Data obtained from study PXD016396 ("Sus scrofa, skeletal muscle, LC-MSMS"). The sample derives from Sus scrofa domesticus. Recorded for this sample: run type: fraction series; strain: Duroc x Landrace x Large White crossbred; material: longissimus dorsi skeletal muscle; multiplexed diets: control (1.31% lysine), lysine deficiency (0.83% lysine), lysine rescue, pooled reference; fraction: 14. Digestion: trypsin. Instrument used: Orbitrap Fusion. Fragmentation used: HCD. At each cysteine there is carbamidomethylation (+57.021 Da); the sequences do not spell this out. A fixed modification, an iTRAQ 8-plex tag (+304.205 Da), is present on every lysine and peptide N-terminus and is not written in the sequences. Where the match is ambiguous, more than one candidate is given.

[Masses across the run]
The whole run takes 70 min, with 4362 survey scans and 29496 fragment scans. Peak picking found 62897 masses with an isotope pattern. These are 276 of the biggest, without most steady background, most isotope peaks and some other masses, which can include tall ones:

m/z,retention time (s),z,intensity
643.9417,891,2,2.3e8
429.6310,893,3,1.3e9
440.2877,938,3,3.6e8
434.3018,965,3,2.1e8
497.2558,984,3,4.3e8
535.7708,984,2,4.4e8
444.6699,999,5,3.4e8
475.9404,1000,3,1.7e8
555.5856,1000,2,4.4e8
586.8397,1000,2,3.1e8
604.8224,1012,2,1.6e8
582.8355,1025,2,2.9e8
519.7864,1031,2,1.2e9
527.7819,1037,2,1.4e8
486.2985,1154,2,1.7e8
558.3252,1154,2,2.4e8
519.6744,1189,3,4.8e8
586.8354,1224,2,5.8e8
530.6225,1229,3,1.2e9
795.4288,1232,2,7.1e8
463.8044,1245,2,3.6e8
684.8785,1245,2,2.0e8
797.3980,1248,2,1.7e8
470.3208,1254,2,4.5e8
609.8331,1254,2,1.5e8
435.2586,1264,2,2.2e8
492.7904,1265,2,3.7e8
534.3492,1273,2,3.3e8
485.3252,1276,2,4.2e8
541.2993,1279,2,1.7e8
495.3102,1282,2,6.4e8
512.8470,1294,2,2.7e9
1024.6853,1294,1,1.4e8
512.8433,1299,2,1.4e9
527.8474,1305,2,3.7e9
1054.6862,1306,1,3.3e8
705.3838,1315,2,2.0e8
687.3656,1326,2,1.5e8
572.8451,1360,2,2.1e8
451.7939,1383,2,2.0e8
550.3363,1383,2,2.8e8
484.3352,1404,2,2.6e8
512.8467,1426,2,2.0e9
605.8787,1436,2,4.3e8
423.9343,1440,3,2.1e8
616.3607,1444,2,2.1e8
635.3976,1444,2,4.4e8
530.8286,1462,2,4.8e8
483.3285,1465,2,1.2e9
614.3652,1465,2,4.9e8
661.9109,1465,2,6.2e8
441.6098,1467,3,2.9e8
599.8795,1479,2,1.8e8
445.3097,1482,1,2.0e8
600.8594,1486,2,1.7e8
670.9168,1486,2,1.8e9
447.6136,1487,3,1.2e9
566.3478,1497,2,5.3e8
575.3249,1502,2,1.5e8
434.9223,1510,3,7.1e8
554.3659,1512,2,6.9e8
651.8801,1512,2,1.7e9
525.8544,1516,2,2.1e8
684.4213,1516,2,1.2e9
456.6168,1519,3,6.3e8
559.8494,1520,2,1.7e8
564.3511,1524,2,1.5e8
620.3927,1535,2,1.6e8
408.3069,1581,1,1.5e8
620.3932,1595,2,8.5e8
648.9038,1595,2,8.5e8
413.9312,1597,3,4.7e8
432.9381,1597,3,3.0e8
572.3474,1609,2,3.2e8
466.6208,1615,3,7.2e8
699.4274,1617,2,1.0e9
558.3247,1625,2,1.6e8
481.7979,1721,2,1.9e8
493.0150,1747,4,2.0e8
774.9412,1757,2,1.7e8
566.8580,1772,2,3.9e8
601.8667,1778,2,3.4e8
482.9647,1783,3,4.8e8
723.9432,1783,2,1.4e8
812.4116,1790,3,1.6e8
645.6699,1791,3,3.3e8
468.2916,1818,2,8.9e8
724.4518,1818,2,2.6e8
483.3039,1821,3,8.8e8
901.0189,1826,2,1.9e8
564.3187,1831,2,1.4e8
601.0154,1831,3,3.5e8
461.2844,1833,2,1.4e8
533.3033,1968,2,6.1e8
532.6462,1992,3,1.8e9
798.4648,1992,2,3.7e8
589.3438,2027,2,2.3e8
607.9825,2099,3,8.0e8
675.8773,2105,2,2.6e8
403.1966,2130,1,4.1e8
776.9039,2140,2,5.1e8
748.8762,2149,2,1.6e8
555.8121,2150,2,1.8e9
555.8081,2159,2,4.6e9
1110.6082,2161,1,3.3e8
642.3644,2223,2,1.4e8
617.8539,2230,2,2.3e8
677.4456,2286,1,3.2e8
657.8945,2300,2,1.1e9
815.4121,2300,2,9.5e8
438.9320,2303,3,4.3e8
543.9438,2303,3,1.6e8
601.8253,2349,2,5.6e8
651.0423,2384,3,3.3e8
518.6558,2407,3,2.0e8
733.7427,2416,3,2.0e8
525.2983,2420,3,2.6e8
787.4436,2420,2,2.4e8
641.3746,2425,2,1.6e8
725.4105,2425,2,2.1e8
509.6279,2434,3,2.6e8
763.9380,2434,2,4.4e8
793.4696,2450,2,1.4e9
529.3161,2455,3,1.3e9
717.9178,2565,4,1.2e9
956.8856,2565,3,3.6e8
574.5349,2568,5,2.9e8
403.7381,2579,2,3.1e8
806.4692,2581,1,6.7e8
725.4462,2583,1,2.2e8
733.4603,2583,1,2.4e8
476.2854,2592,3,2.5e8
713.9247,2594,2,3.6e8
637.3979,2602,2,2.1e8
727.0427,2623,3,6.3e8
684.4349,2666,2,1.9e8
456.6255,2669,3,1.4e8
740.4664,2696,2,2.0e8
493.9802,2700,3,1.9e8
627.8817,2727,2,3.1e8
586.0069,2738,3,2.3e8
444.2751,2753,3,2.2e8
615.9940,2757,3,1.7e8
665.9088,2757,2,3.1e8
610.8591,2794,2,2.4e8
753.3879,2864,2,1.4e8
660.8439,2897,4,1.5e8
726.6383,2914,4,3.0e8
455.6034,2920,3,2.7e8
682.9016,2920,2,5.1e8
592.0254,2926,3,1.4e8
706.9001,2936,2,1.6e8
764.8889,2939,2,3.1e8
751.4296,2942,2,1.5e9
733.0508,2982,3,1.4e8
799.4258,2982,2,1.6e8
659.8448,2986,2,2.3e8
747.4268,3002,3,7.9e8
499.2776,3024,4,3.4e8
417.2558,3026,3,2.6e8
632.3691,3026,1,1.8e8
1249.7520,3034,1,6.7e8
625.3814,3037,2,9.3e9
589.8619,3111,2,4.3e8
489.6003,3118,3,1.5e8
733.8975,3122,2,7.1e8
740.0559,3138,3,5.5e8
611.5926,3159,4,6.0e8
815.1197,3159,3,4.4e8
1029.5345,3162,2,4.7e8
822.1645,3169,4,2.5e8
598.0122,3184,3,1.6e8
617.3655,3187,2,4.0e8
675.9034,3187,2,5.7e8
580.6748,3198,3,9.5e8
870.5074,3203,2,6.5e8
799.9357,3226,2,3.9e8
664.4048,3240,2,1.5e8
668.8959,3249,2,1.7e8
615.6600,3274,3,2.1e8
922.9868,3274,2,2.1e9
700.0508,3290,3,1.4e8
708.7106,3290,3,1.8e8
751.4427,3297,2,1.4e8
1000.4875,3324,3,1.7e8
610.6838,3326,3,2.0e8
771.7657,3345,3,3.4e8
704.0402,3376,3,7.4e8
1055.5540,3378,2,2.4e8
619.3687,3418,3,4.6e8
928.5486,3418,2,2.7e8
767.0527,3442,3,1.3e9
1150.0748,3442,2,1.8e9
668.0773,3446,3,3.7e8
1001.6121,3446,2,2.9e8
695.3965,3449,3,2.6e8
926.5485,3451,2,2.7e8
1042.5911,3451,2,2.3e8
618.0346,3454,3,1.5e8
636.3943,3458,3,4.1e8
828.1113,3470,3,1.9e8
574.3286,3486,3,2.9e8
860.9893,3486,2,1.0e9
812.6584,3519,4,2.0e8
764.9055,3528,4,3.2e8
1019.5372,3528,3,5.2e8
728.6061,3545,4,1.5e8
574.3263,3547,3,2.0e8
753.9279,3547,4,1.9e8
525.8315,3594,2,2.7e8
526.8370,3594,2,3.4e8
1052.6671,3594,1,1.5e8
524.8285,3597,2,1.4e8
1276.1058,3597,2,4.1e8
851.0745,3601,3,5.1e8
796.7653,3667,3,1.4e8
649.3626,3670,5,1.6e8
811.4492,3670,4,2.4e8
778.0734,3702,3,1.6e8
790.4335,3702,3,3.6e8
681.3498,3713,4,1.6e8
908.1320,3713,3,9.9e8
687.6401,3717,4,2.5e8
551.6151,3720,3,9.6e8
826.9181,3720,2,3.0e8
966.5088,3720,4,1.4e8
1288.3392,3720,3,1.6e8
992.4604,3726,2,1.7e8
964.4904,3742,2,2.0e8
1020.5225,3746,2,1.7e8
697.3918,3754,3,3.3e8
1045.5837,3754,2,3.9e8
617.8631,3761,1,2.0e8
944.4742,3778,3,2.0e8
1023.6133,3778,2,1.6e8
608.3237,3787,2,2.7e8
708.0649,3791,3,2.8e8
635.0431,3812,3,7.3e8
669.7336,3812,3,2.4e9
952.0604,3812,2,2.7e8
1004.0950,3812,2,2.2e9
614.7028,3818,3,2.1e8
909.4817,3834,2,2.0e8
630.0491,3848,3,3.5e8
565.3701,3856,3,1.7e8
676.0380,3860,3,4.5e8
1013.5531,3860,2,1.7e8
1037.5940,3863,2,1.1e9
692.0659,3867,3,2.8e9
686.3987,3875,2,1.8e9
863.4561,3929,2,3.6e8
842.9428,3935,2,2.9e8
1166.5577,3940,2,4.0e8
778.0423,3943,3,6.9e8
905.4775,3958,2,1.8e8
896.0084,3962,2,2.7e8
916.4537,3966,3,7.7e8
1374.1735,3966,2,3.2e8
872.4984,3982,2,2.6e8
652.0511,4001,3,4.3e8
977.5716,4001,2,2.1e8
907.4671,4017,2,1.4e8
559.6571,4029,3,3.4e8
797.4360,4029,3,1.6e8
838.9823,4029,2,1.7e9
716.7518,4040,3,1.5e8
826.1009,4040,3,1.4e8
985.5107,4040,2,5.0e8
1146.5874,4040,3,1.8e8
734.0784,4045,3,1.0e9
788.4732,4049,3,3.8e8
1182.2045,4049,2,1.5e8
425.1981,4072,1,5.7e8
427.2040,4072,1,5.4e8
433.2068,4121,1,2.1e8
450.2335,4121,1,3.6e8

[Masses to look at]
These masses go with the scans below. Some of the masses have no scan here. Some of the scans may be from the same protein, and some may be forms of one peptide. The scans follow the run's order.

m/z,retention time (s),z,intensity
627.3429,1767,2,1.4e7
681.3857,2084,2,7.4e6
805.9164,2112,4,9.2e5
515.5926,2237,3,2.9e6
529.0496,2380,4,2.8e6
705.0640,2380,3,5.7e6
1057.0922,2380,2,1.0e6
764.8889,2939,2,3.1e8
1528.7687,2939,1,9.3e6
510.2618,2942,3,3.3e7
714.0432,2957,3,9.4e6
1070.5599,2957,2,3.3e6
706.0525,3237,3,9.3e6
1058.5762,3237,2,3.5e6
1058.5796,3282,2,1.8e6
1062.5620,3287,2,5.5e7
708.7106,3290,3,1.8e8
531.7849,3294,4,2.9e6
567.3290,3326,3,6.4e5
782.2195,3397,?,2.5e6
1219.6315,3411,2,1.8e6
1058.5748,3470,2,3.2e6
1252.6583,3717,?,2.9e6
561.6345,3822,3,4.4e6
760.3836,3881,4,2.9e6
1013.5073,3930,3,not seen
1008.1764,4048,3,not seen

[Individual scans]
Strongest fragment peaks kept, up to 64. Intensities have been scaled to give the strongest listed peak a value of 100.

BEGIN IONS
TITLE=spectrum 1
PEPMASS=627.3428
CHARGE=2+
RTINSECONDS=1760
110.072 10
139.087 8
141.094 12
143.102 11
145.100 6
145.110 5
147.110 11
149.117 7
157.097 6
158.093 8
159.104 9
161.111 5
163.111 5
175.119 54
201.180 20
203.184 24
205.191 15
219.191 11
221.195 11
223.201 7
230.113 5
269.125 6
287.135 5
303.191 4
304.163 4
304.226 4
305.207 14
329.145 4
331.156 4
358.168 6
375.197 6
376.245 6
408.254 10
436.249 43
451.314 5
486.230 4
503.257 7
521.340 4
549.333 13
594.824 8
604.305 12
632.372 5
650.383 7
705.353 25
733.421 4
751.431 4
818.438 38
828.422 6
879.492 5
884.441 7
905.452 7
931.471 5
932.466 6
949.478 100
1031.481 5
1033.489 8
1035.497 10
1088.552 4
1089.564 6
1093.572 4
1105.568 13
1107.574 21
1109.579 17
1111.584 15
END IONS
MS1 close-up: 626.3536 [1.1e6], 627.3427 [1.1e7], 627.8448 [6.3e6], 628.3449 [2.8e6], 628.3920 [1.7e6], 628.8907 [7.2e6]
Ion assignments:
* 158.09 = y1-NH3
* 175.12 = y1
* 287.14 = y2-NH3
* 304.16 = y2
* 329.15 = internal-QAE
* 358.17 = y3-NH3
* 375.20 = y3
* 408.25 = a1
* 436.25 = b1
* 486.23 = y4-NH3
* 503.26 = y4
* 521.34 = a2
* 549.33 = b2
* 604.31 = y5
* 632.37 = b3-H2O
* 650.38 = b3
* 705.35 = y6
* 733.42 = b4-H2O
* 751.43 = b4
* 818.44 = y7
* 879.49 = b5
Proposed peptide: MLTTQAER - almost certain

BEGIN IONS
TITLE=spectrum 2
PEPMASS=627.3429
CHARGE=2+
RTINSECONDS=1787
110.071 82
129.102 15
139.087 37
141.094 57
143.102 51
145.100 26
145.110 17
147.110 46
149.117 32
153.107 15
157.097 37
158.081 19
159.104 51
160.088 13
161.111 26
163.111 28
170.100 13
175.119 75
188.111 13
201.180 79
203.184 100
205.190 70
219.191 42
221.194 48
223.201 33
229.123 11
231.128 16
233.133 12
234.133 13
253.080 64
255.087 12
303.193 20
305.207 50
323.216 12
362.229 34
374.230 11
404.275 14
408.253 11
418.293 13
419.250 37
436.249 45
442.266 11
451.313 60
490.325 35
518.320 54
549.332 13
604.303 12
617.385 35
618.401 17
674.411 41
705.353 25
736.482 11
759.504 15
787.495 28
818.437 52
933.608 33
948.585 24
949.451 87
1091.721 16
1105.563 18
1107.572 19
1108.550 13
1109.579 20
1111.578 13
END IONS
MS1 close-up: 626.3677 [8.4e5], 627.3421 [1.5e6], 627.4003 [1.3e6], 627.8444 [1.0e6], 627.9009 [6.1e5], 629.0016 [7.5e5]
Same precursor as scan 1 and at about the same time. Recurring here: that scan's b1, b2, y1, y5, y6 and y7.
Ion assignments:
* 175.12 = y1
* 408.25 = a1
* 436.25 = b1
* 549.33 = b2
* 604.30 = y5
* 705.35 = y6
* 818.44 = y7
Proposed peptide: MLTTQAER - about even

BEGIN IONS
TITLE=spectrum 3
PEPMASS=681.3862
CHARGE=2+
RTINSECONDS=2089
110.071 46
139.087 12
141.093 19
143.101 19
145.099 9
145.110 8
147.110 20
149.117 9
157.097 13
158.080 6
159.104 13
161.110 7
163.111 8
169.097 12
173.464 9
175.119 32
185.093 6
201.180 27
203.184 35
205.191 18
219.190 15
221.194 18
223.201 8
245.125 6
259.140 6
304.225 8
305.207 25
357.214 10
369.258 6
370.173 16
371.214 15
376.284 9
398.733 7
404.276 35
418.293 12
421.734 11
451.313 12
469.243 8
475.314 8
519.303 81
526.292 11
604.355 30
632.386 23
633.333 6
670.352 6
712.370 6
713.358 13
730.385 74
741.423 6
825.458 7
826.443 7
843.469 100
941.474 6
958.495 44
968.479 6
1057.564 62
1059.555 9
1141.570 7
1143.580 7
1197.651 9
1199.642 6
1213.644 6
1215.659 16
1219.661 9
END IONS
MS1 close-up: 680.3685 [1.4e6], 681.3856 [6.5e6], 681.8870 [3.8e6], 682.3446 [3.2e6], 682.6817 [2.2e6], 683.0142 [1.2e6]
Ion assignments:
* 157.10 = internal-PS-CO
* 175.12 = y1
* 185.09 = internal-PS
* 245.13 = y2-NH3
* 370.17 = internal-PSGQ
* 376.28 = a1
* 404.28 = b1
* 469.24 = internal-PSGQV
* 519.30 = b2
* 632.39 = b3
* 633.33 = y6
* 712.37 = y7-H2O
* 713.36 = y7-NH3
* 730.39 = y7
* 825.46 = y8-H2O
* 826.44 = y8-NH3
* 843.47 = y8
* 941.47 = y9-NH3
* 958.50 = y9
Proposed peptide: VDIPSGQVSR - highly likely

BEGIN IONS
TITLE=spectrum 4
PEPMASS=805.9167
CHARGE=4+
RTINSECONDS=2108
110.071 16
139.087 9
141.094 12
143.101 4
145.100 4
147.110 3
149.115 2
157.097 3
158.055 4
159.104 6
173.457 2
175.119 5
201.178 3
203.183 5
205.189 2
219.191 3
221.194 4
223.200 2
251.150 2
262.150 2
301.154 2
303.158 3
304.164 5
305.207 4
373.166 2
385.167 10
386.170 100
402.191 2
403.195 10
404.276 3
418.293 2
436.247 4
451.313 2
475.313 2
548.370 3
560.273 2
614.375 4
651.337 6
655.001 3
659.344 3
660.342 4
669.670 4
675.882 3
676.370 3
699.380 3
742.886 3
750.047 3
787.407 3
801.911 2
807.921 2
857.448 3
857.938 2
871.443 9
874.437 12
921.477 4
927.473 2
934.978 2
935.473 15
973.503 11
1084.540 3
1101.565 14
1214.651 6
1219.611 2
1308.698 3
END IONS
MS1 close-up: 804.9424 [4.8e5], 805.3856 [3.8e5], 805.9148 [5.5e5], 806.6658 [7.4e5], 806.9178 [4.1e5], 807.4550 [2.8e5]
Ion assignments:
* 110.07 = imm. H
* 175.12 = y1
* 304.16 = y2
* 436.25 = b1
* 560.27 = y5
* 651.34 = b3
* 659.34 = y6
* 669.67 = b15 3+
* 676.37 = y12 2+
* 699.38 = b10 2+
* 742.89 = b11 2+
* 750.05 = b17 3+
* 787.41 = y7
* 857.45 = y23 3+
* 871.44 = b13 2+
* 874.44 = y8
* 935.47 = b14 2+
* 973.50 = y9
* 1084.54 = y10-NH3
* 1101.57 = y10
* 1214.65 = y11
Proposed peptide: MSQPPARPEVSQEQHLQVSQVQAGER - almost certain

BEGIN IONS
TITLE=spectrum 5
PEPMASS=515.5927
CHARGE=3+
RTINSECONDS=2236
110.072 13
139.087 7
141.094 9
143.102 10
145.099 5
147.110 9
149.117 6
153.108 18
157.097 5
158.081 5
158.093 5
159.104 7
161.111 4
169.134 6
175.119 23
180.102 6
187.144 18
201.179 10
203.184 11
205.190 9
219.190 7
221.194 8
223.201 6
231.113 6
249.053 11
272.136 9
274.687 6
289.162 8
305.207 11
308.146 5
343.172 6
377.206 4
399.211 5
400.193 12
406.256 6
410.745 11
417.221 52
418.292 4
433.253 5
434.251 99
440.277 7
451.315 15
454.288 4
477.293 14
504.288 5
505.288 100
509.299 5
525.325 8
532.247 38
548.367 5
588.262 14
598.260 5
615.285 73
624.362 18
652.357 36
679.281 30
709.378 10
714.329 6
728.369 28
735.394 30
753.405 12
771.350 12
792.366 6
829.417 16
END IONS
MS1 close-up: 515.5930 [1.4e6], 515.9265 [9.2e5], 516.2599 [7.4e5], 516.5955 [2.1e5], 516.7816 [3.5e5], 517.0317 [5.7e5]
Ion assignments:
* 158.09 = y1-NH3
* 175.12 = y1
* 272.14 = y2-NH3
* 289.16 = y2
* 399.21 = y3-H2O
* 400.19 = y3-NH3
* 406.26 = a1
* 417.22 = y3
* 434.25 = b1
* 477.29 = a2
* 505.29 = b2
* 532.25 = y4
* 615.29 = y5-CH4SO
* 624.36 = a3
* 652.36 = b3
* 679.28 = y5
* 728.37 = y6-CH4SO
* 735.39 = b4-H2O
* 753.41 = b4
* 792.37 = y6
* 829.42 = y7-CH4SO
Proposed peptide: EAFTIM(+15.99)DQNR - almost certain

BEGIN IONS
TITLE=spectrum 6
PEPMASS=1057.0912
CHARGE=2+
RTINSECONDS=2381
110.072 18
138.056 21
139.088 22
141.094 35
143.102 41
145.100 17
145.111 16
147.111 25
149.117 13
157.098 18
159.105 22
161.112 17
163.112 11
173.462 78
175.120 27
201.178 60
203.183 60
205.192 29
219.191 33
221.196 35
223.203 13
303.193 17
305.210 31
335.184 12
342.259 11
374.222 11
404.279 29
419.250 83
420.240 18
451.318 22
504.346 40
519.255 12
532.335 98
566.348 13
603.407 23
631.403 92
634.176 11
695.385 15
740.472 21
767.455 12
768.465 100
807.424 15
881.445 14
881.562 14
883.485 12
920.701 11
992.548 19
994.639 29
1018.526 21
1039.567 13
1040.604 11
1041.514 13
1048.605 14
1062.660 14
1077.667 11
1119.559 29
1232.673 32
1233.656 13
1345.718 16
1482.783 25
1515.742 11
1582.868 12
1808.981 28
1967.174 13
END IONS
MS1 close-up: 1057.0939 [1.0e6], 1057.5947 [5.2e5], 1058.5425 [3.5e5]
Ion assignments:
* 110.07 = imm. H
* 305.21 = whole tag
* 419.25 = b1
* 504.35 = a2
* 532.34 = b2
* 566.35 = y2
* 603.41 = a3
* 631.40 = b3
* 695.39 = y3
* 740.47 = a4
* 768.47 = b4
* 881.45 = y5
* 881.56 = b5
* 994.64 = b6
* 1018.53 = y6
* 1077.67 = b7-H2O
* 1119.56 = y7
* 1345.72 = y9
* 1482.78 = y10
Proposed peptide: NLVHIITHGEEKD - almost certain

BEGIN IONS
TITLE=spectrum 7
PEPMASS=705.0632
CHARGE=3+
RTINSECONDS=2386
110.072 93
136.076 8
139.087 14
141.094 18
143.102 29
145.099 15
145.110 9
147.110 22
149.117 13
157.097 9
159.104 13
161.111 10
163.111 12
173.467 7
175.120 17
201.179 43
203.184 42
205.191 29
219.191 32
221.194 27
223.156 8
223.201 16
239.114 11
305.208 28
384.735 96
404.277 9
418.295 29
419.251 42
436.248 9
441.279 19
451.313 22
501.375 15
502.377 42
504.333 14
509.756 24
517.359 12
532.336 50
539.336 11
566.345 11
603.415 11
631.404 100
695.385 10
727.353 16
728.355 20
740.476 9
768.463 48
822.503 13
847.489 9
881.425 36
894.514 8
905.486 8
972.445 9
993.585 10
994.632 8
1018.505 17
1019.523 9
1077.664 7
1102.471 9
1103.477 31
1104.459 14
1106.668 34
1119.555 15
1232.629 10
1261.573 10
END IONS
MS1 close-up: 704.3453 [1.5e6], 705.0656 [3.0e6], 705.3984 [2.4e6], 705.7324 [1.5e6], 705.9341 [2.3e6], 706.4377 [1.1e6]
Same neutral mass as scan 6, at another charge and at about the same time. The peaks in common include scan 6's b2, b3, b4, b6, y2, y3, y6 and y7.
Ion assignments:
* 110.07 = imm. H
* 239.11 = internal-TH
* 384.74 = b4 2+
* 419.25 = b1
* 441.28 = b5 2+
* 509.76 = y6 2+
* 532.34 = b2
* 539.34 = b7-H2O 2+
* 566.35 = y2
* 603.42 = a3
* 631.40 = b3
* 695.39 = y3
* 768.46 = b4
* 994.63 = b6
* 1018.51 = y6
* 1077.66 = b7-H2O
* 1119.56 = y7
* 1232.63 = y8
Proposed peptide: NLVHIITHGEEKD - almost certain

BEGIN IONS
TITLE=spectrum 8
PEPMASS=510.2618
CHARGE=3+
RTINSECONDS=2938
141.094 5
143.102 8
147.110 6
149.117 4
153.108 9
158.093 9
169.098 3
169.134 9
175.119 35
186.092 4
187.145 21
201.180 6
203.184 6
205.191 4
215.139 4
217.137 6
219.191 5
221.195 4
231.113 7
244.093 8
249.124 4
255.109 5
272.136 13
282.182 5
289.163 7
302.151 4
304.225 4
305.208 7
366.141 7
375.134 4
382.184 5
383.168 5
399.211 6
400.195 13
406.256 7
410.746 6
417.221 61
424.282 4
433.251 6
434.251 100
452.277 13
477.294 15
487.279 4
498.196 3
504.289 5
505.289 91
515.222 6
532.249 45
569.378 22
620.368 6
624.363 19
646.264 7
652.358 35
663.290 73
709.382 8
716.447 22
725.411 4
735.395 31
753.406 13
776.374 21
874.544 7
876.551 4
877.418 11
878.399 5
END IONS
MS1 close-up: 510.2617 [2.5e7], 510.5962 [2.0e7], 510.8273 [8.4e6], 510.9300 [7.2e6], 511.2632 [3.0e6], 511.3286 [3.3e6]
Relative to scan 5, this peptide measures about 15.99 Da lighter. Recurring here: that scan's b2, b3, b4, y1, y2, y3 and y4. Shifted by that mass: that scan's y5 to 663.29, y6 to 776.37.
Ion assignments:
* 158.09 = y1-NH3
* 175.12 = y1
* 187.15 = internal-TI-CO
* 215.14 = internal-TI
* 231.11 = internal-FT-H2O
* 244.09 = internal-DQ
* 249.12 = internal-FT
* 272.14 = y2-NH3
* 289.16 = y2
* 375.13 = internal-MDQ
* 399.21 = y3-H2O
* 400.20 = y3-NH3
* 417.22 = y3
* 477.29 = a2
* 487.28 = b2-H2O
* 505.29 = b2
* 515.22 = y4-NH3
* 532.25 = y4
* 624.36 = a3
* 646.26 = y5-NH3
* 652.36 = b3
* 663.29 = y5
* 725.41 = a4
* 735.40 = b4-H2O
* 753.41 = b4
* 776.37 = y6
* 877.42 = y7
Proposed peptide: EAFTIMDQNR - almost certain

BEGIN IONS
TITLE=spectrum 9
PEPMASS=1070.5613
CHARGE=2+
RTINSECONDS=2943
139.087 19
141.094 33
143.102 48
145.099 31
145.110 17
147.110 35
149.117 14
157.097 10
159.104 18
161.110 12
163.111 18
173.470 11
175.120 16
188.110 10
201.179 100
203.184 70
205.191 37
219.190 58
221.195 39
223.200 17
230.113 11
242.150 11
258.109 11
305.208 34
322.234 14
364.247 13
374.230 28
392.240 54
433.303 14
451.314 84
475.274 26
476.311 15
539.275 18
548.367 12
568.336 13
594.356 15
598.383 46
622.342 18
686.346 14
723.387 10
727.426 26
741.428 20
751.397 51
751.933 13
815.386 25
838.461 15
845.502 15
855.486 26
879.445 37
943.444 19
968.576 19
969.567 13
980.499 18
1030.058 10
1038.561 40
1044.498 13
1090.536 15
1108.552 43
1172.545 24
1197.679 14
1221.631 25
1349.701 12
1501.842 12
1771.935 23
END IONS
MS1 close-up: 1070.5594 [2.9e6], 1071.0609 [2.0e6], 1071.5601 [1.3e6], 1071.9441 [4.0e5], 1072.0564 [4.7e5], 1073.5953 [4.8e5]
Ion assignments:
* 364.25 = a1
* 392.24 = b1
* 433.30 = y1-H2O
* 451.31 = y1
* 539.28 = b2
* 598.38 = y2
* 622.34 = b3-CH4SO
* 686.35 = b3
* 727.43 = y3
* 815.39 = b4
* 838.46 = y4-NH3
* 855.49 = y4
* 879.45 = b5-CH4SO
* 943.44 = b5
* 968.58 = y5
* 980.50 = b6-CH4SO
* 1038.56 = precursor-CH4SO 2+
* 1044.50 = b6
* 1108.55 = b7-CH4SO
* 1172.55 = b7
* 1197.68 = y7
* 1221.63 = b8-CH4SO
* 1349.70 = b9-CH4SO
Proposed peptide: SM(+15.99)FEQTQIQEFK - almost certain

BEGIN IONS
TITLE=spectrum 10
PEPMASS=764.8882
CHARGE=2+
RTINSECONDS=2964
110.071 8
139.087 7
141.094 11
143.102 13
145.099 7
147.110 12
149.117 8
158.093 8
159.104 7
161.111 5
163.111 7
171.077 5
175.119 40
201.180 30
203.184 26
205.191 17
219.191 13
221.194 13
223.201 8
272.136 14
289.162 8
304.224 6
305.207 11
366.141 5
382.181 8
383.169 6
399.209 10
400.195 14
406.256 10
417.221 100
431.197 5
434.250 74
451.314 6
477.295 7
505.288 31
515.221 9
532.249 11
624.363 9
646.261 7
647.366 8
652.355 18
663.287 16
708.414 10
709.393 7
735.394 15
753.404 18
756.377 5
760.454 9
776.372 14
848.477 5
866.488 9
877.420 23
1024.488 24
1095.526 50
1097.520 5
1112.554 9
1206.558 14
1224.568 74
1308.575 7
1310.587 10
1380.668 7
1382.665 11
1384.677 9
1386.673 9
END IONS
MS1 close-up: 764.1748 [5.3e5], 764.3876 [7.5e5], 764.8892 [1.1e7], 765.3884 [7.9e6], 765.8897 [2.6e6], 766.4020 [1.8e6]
The same neutral mass as scan 8, at another charge and at about the same time. The peaks in common include scan 8's b4, y1, y2, y3, y4, y5, y6 and y7.
Ion assignments:
* 158.09 = y1-NH3
* 175.12 = y1
* 272.14 = y2-NH3
* 289.16 = y2
* 399.21 = y3-H2O
* 400.20 = y3-NH3
* 406.26 = a1
* 417.22 = y3
* 434.25 = b1
* 477.30 = a2
* 505.29 = b2
* 515.22 = y4-NH3
* 532.25 = y4
* 624.36 = a3
* 646.26 = y5-NH3
* 652.36 = b3
* 663.29 = y5
* 735.39 = b4-H2O
* 753.40 = b4
* 756.38 = precursor-NH3 2+
* 776.37 = y6
* 848.48 = b5-H2O
* 866.49 = b5
* 877.42 = y7
* 1024.49 = y8
* 1095.53 = y9
* 1112.55 = b7
Proposed peptide: EAFTIMDQNR - almost certain

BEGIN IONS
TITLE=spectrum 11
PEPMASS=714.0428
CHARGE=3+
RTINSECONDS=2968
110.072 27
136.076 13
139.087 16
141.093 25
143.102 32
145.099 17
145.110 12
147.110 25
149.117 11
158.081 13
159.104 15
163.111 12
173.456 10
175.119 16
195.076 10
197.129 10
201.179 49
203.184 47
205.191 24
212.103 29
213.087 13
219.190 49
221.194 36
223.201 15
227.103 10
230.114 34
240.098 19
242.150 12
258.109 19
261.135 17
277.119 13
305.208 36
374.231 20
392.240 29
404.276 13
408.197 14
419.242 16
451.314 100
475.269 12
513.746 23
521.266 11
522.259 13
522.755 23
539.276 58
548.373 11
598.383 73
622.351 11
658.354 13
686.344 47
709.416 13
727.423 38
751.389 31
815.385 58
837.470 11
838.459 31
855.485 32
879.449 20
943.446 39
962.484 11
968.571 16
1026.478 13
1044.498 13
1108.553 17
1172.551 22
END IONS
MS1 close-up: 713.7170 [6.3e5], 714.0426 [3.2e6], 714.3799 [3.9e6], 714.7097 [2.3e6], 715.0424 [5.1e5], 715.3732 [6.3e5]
The same neutral mass as scan 9, in a different charge state and at about the same time. The peaks in common include that scan's b5, b6, b7, y1, y2, y3, y4 and y5.
Ion assignments:
* 212.10 = internal-QT-H2O
* 230.11 = internal-QT
* 240.10 = internal-EQ-H2O
* 242.15 = internal-QI
* 258.11 = internal-EQ
* 392.24 = b1
* 419.24 = y4-H2O 2+
* 451.31 = y1
* 521.27 = b2-H2O
* 539.28 = b2
* 598.38 = y2
* 658.35 = a3
* 686.34 = b3
* 709.42 = y3-H2O
* 727.42 = y3
* 751.39 = b4-CH4SO
* 815.39 = b4
* 837.47 = y4-H2O
* 838.46 = y4-NH3
* 855.49 = y4
* 879.45 = b5-CH4SO
* 943.45 = b5
* 968.57 = y5
* 1026.48 = b6-H2O
* 1044.50 = b6
* 1108.55 = b7-CH4SO
* 1172.55 = b7
Proposed peptide: SM(+15.99)FEQTQIQEFK - almost certain

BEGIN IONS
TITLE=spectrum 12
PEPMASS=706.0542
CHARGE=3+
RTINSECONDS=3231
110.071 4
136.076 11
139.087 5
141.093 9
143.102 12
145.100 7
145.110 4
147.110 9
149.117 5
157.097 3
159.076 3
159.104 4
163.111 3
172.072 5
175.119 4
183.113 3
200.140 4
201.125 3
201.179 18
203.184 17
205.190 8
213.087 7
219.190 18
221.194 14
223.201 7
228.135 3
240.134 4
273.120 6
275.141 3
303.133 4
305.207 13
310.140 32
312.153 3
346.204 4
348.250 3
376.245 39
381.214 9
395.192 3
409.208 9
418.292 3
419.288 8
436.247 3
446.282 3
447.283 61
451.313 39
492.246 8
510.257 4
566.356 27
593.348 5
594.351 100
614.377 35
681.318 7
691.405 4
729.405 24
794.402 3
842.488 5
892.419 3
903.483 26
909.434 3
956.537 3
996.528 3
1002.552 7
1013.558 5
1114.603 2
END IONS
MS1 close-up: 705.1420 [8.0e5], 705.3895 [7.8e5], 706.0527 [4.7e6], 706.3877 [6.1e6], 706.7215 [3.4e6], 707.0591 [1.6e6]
Ion assignments:
* 136.08 = imm. Y
* 159.08 = internal-TG
* 172.07 = internal-GN
* 200.14 = internal-NL-CO
* 213.09 = internal-PD
* 228.14 = internal-NL
* 273.12 = internal-TGN
* 310.14 = internal-PPD
* 312.15 = internal-PDV
* 348.25 = a1
* 376.25 = b1
* 409.21 = internal-PPDV
* 419.29 = a2
* 447.28 = b2
* 451.31 = y1
* 510.26 = internal-PPDVT
* 566.36 = a3
* 594.35 = b3
* 614.38 = y2
* 691.41 = b4
* 729.41 = y3
* 842.49 = y4
* 903.48 = b6
* 956.54 = y5
* 996.53 = y6-NH3
* 1002.55 = b7
* 1013.56 = y6
* 1114.60 = y7
Proposed peptide: AAFPPDVTGNLDYK - almost certain

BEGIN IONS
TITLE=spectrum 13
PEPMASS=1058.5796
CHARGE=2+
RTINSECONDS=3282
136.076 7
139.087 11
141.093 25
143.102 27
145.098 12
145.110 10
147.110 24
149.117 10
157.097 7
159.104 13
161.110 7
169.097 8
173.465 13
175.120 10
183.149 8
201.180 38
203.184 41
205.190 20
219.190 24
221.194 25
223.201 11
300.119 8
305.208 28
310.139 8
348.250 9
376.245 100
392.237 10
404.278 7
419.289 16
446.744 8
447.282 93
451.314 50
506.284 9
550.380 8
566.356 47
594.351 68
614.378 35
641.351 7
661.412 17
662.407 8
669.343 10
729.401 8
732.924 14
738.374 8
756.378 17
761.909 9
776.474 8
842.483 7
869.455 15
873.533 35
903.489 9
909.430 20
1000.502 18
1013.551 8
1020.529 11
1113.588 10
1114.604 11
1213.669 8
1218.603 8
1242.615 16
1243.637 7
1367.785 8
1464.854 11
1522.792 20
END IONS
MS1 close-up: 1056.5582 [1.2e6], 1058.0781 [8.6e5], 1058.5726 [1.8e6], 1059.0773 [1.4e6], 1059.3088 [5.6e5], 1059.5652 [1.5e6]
The same neutral mass as scan 12, in a different charge state. The peaks in common include scan 12's b3, b6, y1, y2, y3, y4, y6 and y7.
Ion assignments:
* 136.08 = imm. Y
* 305.21 = whole tag
* 310.14 = internal-PPD
* 348.25 = a1
* 376.25 = b1
* 419.29 = a2
* 447.28 = b2
* 451.31 = y1
* 566.36 = a3
* 594.35 = b3
* 614.38 = y2
* 729.40 = y3
* 761.91 = y11 2+
* 842.48 = y4
* 903.49 = b6
* 1013.55 = y6
* 1114.60 = y7
* 1213.67 = y8
* 1522.79 = y11
Proposed peptide: AAFPPDVTGNLDYK - almost certain

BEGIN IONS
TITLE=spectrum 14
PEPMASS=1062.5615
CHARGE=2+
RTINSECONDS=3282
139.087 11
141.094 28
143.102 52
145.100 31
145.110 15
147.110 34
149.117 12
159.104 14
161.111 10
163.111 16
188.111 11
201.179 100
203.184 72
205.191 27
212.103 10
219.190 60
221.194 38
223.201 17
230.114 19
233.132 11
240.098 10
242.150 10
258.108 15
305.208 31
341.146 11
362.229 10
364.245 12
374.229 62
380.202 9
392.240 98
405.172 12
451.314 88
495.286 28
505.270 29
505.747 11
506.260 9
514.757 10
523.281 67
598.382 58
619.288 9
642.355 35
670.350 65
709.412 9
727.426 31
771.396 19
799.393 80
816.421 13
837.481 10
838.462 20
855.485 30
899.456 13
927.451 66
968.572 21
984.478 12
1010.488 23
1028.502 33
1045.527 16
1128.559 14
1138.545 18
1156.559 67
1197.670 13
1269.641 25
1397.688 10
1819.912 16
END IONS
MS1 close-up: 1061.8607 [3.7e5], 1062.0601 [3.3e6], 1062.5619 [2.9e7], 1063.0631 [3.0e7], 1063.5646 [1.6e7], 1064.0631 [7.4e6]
Compared with scan 11, this peptide measures about 16.00 Da lighter. Shared peaks include scan 11's b1, y1, y2, y3, y4 and y5. Shifted by that mass: that scan's b2 to 523.28, b3 to 670.35, b4 to 799.39, b5 to 927.45, b6 to 1028.50.
Ion assignments:
* 212.10 = internal-QT-H2O
* 230.11 = internal-QT
* 240.10 = internal-EQ-H2O
* 242.15 = internal-QI
* 258.11 = internal-EQ
* 364.25 = a1
* 392.24 = b1
* 405.17 = internal-FEQ
* 451.31 = y1
* 495.29 = a2
* 505.27 = b2-H2O
* 523.28 = b2
* 598.38 = y2
* 642.36 = a3
* 670.35 = b3
* 709.41 = y3-H2O
* 727.43 = y3
* 771.40 = a4
* 799.39 = b4
* 837.48 = y4-H2O
* 838.46 = y4-NH3
* 855.49 = y4
* 899.46 = a5
* 927.45 = b5
* 968.57 = y5
* 1010.49 = b6-H2O
* 1028.50 = b6
* 1128.56 = a7
* 1138.55 = b7-H2O
* 1156.56 = b7
* 1197.67 = y7
* 1269.64 = b8
* 1397.69 = b9
Proposed peptide: SMFEQTQIQEFK - almost certain

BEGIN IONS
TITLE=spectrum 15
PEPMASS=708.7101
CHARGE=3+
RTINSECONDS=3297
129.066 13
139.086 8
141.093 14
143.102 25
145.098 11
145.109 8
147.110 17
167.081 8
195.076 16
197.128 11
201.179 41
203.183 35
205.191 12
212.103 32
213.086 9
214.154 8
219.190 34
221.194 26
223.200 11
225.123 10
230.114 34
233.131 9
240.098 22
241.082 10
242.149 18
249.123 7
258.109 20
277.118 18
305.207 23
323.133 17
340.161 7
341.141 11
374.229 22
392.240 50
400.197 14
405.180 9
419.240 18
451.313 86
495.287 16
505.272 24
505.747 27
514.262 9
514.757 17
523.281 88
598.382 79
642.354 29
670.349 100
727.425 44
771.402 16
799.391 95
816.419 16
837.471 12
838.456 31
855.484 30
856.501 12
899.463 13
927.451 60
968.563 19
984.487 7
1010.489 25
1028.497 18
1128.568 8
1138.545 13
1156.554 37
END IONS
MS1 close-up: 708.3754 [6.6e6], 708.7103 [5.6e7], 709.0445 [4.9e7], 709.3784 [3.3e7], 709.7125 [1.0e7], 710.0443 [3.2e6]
Same neutral mass as scan 14, in a different charge state and at about the same time. The peaks in common include scan 14's b5, b6, b7, y1, y2, y3, y4 and y5.
Ion assignments:
* 212.10 = internal-QT-H2O
* 214.15 = internal-QI-CO
* 230.11 = internal-QT
* 240.10 = internal-EQ-H2O
* 242.15 = internal-QI
* 249.12 = internal-FE-CO
* 258.11 = internal-EQ
* 277.12 = internal-FE
* 392.24 = b1
* 419.24 = y4-H2O 2+
* 451.31 = y1
* 495.29 = a2
* 505.27 = b2-H2O
* 523.28 = b2
* 598.38 = y2
* 642.35 = a3
* 670.35 = b3
* 727.43 = y3
* 799.39 = b4
* 837.47 = y4-H2O
* 838.46 = y4-NH3
* 855.48 = y4
* 927.45 = b5
* 968.56 = y5
* 1010.49 = b6-H2O
* 1028.50 = b6
* 1138.55 = b7-H2O
* 1156.55 = b7
Proposed peptide: SMFEQTQIQEFK - almost certain

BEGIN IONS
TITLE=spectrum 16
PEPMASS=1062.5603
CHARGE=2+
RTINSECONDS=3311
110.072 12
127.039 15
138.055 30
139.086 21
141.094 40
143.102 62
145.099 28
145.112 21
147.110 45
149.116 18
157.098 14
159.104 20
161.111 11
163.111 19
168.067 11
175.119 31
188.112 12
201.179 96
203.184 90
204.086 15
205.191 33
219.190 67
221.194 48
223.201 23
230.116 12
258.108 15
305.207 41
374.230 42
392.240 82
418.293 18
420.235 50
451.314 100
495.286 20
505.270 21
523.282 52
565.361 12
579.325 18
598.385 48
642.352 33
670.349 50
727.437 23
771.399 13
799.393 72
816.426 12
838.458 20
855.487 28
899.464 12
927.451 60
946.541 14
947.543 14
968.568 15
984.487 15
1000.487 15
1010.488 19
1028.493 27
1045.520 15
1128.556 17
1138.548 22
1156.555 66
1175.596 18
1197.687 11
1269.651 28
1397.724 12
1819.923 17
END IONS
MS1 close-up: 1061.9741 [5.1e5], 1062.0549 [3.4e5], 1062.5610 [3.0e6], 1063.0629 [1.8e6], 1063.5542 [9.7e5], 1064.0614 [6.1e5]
Same precursor as scan 14 and at about the same time. Recurring here: scan 14's b7, b8, y1, y2, y3, y4, y5 and y7.
Ion assignments:
* 258.11 = internal-EQ
* 392.24 = b1
* 451.31 = y1
* 495.29 = a2
* 505.27 = b2-H2O
* 523.28 = b2
* 598.39 = y2
* 642.35 = a3
* 670.35 = b3
* 727.44 = y3
* 771.40 = a4
* 799.39 = b4
* 838.46 = y4-NH3
* 855.49 = y4
* 927.45 = b5
* 968.57 = y5
* 1010.49 = b6-H2O
* 1028.49 = b6
* 1128.56 = a7
* 1138.55 = b7-H2O
* 1156.56 = b7
* 1197.69 = y7
* 1269.65 = b8
* 1397.72 = b9
Proposed peptide: SMFEQTQIQEFK - almost certain

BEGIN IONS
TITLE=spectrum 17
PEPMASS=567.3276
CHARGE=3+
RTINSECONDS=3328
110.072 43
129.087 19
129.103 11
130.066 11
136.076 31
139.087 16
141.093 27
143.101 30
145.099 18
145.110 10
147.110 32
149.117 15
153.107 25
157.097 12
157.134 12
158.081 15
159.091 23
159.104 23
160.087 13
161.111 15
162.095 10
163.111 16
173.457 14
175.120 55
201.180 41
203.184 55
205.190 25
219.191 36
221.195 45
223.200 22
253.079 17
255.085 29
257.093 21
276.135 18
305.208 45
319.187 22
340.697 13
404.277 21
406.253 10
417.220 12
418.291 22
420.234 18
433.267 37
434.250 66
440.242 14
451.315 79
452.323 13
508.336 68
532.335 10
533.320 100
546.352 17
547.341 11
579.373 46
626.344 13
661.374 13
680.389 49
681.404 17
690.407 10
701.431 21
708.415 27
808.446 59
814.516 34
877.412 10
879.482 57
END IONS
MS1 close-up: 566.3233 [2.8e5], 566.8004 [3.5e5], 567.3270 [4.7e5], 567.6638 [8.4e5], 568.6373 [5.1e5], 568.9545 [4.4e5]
Ion assignments:
* 434.25 = b1
* 451.32 = y1
* 508.34 = y2
* 533.32 = b2
* 579.37 = y3
* 680.39 = b3
* 690.41 = y4-H2O
* 708.42 = y4
* 808.45 = b4
* 879.48 = b5
Proposed peptide: EVFQALEAGK - almost certain

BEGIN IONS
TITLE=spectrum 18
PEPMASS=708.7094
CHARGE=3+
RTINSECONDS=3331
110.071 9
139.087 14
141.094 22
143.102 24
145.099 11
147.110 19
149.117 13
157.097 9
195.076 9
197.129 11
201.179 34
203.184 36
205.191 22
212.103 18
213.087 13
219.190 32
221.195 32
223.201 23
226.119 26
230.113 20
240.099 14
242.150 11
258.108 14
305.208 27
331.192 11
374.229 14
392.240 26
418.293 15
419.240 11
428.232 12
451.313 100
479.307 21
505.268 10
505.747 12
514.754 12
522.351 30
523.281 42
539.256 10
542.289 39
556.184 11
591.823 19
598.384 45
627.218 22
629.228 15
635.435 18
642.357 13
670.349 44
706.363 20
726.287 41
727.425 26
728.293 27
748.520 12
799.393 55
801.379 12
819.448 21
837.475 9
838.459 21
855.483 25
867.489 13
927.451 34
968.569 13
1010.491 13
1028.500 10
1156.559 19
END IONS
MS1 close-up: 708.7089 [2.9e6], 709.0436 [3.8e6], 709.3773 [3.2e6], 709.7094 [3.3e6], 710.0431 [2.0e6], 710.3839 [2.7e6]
The same neutral mass as scan 16, at another charge and at about the same time. The peaks in common include that scan's b5, b6, b7, y1, y2, y3, y4 and y5.
Ion assignments:
* 392.24 = b1
* 419.24 = y4-H2O 2+
* 451.31 = y1
* 505.27 = b2-H2O
* 523.28 = b2
* 598.38 = y2
* 642.36 = a3
* 670.35 = b3
* 727.43 = y3
* 799.39 = b4
* 837.48 = y4-H2O
* 838.46 = y4-NH3
* 855.48 = y4
* 927.45 = b5
* 968.57 = y5
* 1010.49 = b6-H2O
* 1028.50 = b6
* 1156.56 = b7
Proposed peptide: SMFEQTQIQEFK - almost certain

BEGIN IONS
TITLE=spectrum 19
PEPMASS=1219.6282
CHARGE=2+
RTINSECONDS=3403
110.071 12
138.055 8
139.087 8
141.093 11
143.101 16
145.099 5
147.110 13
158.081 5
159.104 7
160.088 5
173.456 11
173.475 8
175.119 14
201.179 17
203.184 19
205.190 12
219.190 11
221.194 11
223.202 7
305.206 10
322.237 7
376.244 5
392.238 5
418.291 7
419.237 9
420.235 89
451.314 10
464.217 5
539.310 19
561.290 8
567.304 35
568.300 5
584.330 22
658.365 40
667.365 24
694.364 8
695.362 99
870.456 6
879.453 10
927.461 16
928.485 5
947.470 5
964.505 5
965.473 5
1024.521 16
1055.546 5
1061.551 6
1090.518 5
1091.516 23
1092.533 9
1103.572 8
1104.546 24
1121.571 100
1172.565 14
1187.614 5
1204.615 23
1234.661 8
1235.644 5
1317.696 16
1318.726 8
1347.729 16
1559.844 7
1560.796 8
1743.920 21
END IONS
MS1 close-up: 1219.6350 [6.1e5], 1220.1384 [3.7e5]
Ion assignments:
* 175.12 = y1
* 392.24 = a1
* 420.24 = b1
* 464.22 = internal-PPGPD
* 539.31 = a2
* 561.29 = y10 2+
* 567.30 = b2
* 658.37 = y5
* 667.37 = a3
* 695.36 = b3
* 870.46 = y7
* 879.45 = b5
* 927.46 = y8
* 1024.52 = y9
* 1091.52 = b7
* 1103.57 = y10-H2O
* 1104.55 = y10-NH3
* 1121.57 = y10
* 1204.62 = b8
* 1234.66 = y11
* 1317.70 = b9
* 1347.73 = y12
* 1559.84 = y14
* 1743.92 = y16
Proposed peptide: DFQPSPDLIPPGPDVQQQR - almost certain

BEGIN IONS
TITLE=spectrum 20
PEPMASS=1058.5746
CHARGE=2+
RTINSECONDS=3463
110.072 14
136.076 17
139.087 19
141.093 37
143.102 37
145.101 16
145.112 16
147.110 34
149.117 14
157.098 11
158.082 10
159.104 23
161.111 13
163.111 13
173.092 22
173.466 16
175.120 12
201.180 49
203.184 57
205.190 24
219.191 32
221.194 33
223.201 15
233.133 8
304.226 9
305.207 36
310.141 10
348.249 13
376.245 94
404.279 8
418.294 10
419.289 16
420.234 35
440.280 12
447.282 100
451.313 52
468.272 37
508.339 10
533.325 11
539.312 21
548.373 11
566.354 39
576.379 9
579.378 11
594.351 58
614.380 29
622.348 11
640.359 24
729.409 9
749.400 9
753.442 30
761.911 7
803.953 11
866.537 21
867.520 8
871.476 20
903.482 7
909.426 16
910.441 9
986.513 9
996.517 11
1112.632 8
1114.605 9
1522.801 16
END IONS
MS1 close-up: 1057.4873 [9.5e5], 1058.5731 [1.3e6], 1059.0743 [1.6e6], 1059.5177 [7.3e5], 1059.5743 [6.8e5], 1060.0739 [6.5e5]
The same neutral mass as scan 12, at another charge, but 4 min later. The peaks in common include scan 12's b1, b2, b3, b6, y1, y2, y3 and y7.
Ion assignments:
* 136.08 = imm. Y
* 348.25 = a1
* 376.25 = b1
* 419.29 = a2
* 447.28 = b2
* 451.31 = y1
* 566.35 = a3
* 594.35 = b3
* 614.38 = y2
* 729.41 = y3
* 761.91 = y11 2+
* 903.48 = b6
* 996.52 = y6-NH3
* 1114.61 = y7
* 1522.80 = y11
Proposed peptide: AAFPPDVTGNLDYK - almost certain

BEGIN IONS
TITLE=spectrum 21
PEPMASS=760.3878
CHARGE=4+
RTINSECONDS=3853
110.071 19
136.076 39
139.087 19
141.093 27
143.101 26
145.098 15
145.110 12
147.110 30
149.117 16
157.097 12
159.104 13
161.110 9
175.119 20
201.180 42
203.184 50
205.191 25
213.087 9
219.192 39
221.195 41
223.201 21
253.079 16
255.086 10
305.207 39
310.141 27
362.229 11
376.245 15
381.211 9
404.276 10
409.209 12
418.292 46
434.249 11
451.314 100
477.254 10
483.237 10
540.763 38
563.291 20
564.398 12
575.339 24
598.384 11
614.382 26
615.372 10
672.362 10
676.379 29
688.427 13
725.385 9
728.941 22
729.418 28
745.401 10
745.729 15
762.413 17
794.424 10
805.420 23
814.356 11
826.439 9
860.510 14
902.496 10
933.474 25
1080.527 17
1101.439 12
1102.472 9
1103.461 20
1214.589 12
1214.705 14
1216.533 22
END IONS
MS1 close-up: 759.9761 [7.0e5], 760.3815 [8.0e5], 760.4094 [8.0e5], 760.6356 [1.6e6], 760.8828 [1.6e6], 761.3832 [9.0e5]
Relative to scan 13, the neutral mass is about 922.38 Da heavier. The peaks in common include scan 13's y1, y2 and y3.
Ion assignments:
* 136.08 = imm. Y
* 310.14 = internal-PPD
* 409.21 = internal-PPDV
* 434.25 = b1
* 451.31 = y1
* 563.29 = b2
* 614.38 = y2
* 676.38 = b3
* 729.42 = y3
* 805.42 = b4
* 826.44 = y12-H2O 2+
* 933.47 = b5
* 1080.53 = b6
Proposed peptide: EEIEQM(+15.99)FAAFPPDVTGNLDYK - highly likely

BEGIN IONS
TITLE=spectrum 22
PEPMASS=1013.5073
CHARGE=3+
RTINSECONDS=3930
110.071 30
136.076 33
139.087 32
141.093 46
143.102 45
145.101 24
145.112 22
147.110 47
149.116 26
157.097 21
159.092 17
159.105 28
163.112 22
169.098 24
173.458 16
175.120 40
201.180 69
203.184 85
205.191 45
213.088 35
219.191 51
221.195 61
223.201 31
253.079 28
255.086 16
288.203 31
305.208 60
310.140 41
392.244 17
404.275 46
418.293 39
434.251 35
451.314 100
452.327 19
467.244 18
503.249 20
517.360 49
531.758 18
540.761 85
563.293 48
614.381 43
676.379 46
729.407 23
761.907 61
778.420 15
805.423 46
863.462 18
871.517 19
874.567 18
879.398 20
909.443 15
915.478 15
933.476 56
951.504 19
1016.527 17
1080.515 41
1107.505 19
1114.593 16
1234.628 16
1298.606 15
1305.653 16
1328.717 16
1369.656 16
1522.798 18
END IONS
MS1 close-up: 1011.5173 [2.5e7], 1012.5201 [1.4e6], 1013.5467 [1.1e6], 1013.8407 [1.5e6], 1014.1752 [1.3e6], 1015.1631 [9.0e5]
Same neutral mass as scan 21, in a different charge state. Shared peaks include that scan's b2, b3, b4, b5, b6, y1, y2 and y3.
Ion assignments:
* 136.08 = imm. Y
* 310.14 = internal-PPD
* 434.25 = b1
* 451.31 = y1
* 563.29 = b2
* 614.38 = y2
* 676.38 = b3
* 729.41 = y3
* 761.91 = y11 2+
* 805.42 = b4
* 915.48 = b5-H2O
* 933.48 = b5
* 1080.52 = b6
* 1114.59 = y7
* 1234.63 = b8-CH4SO
* 1298.61 = b8
* 1305.65 = b9-CH4SO
* 1328.72 = y9
* 1369.66 = b9
* 1522.80 = y11
Proposed peptide: EEIEQM(+15.99)FAAFPPDVTGNLDYK - almost certain

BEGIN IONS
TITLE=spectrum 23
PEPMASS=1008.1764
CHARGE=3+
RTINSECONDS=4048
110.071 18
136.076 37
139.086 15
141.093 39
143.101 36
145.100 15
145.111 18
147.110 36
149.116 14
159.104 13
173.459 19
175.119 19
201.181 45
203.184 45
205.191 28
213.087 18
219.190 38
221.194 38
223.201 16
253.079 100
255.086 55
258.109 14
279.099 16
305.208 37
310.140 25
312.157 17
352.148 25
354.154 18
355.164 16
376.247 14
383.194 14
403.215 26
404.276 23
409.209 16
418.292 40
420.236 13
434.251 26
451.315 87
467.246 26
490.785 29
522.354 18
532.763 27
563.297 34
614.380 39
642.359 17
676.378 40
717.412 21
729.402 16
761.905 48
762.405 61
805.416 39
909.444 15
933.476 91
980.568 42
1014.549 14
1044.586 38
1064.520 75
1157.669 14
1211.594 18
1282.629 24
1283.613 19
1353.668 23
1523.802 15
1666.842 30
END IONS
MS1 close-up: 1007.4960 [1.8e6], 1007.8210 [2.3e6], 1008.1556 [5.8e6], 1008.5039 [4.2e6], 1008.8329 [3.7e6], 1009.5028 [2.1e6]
Against scan 22, this peptide measures about 15.99 Da lighter. The peaks in common include that scan's b2, b3, b4, b5, y1, y2, y3 and y11 2+. Moved by the same mass: that scan's b6 to 1064.52, b8 to 1282.63, b9 to 1353.67.
Ion assignments:
* 136.08 = imm. Y
* 310.14 = internal-PPD
* 312.16 = internal-PDV
* 409.21 = internal-PPDV
* 434.25 = b1
* 451.32 = y1
* 563.30 = b2
* 614.38 = y2
* 676.38 = b3
* 729.40 = y3
* 761.91 = y11 2+
* 762.41 = y11 2+ isotope
* 805.42 = b4
* 933.48 = b5
* 1064.52 = b6
* 1211.59 = b7
* 1282.63 = b8
* 1353.67 = b9
Proposed peptide: EEIEQMFAAFPPDVTGNLDYK - almost certain

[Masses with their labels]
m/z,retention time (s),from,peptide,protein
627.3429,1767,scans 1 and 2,MLTTQAER,MYL2
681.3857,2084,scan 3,VDIPSGQVSR,XIRP1
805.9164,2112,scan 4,MSQPPARPEVSQEQHLQVSQVQAGER,XIRP1
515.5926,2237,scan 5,EAFTIM(+15.99)DQNR,MYL2
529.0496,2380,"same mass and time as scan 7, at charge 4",NLVHIITHGEEKD,MYL2
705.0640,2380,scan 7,NLVHIITHGEEKD,MYL2
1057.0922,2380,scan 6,NLVHIITHGEEKD,MYL2
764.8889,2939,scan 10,EAFTIMDQNR,MYL2
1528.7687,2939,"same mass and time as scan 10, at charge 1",EAFTIMDQNR,MYL2
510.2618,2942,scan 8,EAFTIMDQNR,MYL2
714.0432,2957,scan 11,SM(+15.99)FEQTQIQEFK,MYL2
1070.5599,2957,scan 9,SM(+15.99)FEQTQIQEFK,MYL2
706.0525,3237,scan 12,AAFPPDVTGNLDYK,MYL2
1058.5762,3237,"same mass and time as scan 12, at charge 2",AAFPPDVTGNLDYK,MYL2
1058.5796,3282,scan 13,AAFPPDVTGNLDYK,MYL2
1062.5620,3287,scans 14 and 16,SMFEQTQIQEFK,MYL2
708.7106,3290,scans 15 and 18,SMFEQTQIQEFK,MYL2
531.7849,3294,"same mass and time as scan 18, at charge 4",SMFEQTQIQEFK,MYL2
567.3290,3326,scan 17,EVFQALEAGK,XIRP1
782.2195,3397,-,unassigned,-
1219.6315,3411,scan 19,DFQPSPDLIPPGPDVQQQR,XIRP1
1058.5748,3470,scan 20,AAFPPDVTGNLDYK,MYL2
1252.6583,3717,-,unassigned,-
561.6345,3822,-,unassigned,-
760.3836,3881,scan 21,EEIEQM(+15.99)FAAFPPDVTGNLDYK,MYL2
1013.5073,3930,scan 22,EEIEQM(+15.99)FAAFPPDVTGNLDYK,MYL2
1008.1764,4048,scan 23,EEIEQMFAAFPPDVTGNLDYK,MYL2

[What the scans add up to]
- Scans 1, 5, 6, 7, 8, 9, 10, 11, 12, 13, 14, 15, 16, 18, 20, 21, 22 and 23: 6 peptides of MYL2 (MYL2, Q8MHY0). These scans cover residues 19-40, 122-129 and 133-166 of its 166 residues. Scan 2 may belong here too.
- Scans 3, 4, 17 and 19: 4 peptides of Xin actin binding repeat containing 1 (XIRP1, A0A8D1QIB7). These scans cover residues 350-368, 657-682, 712-721 and 724-733 of its 1861 residues.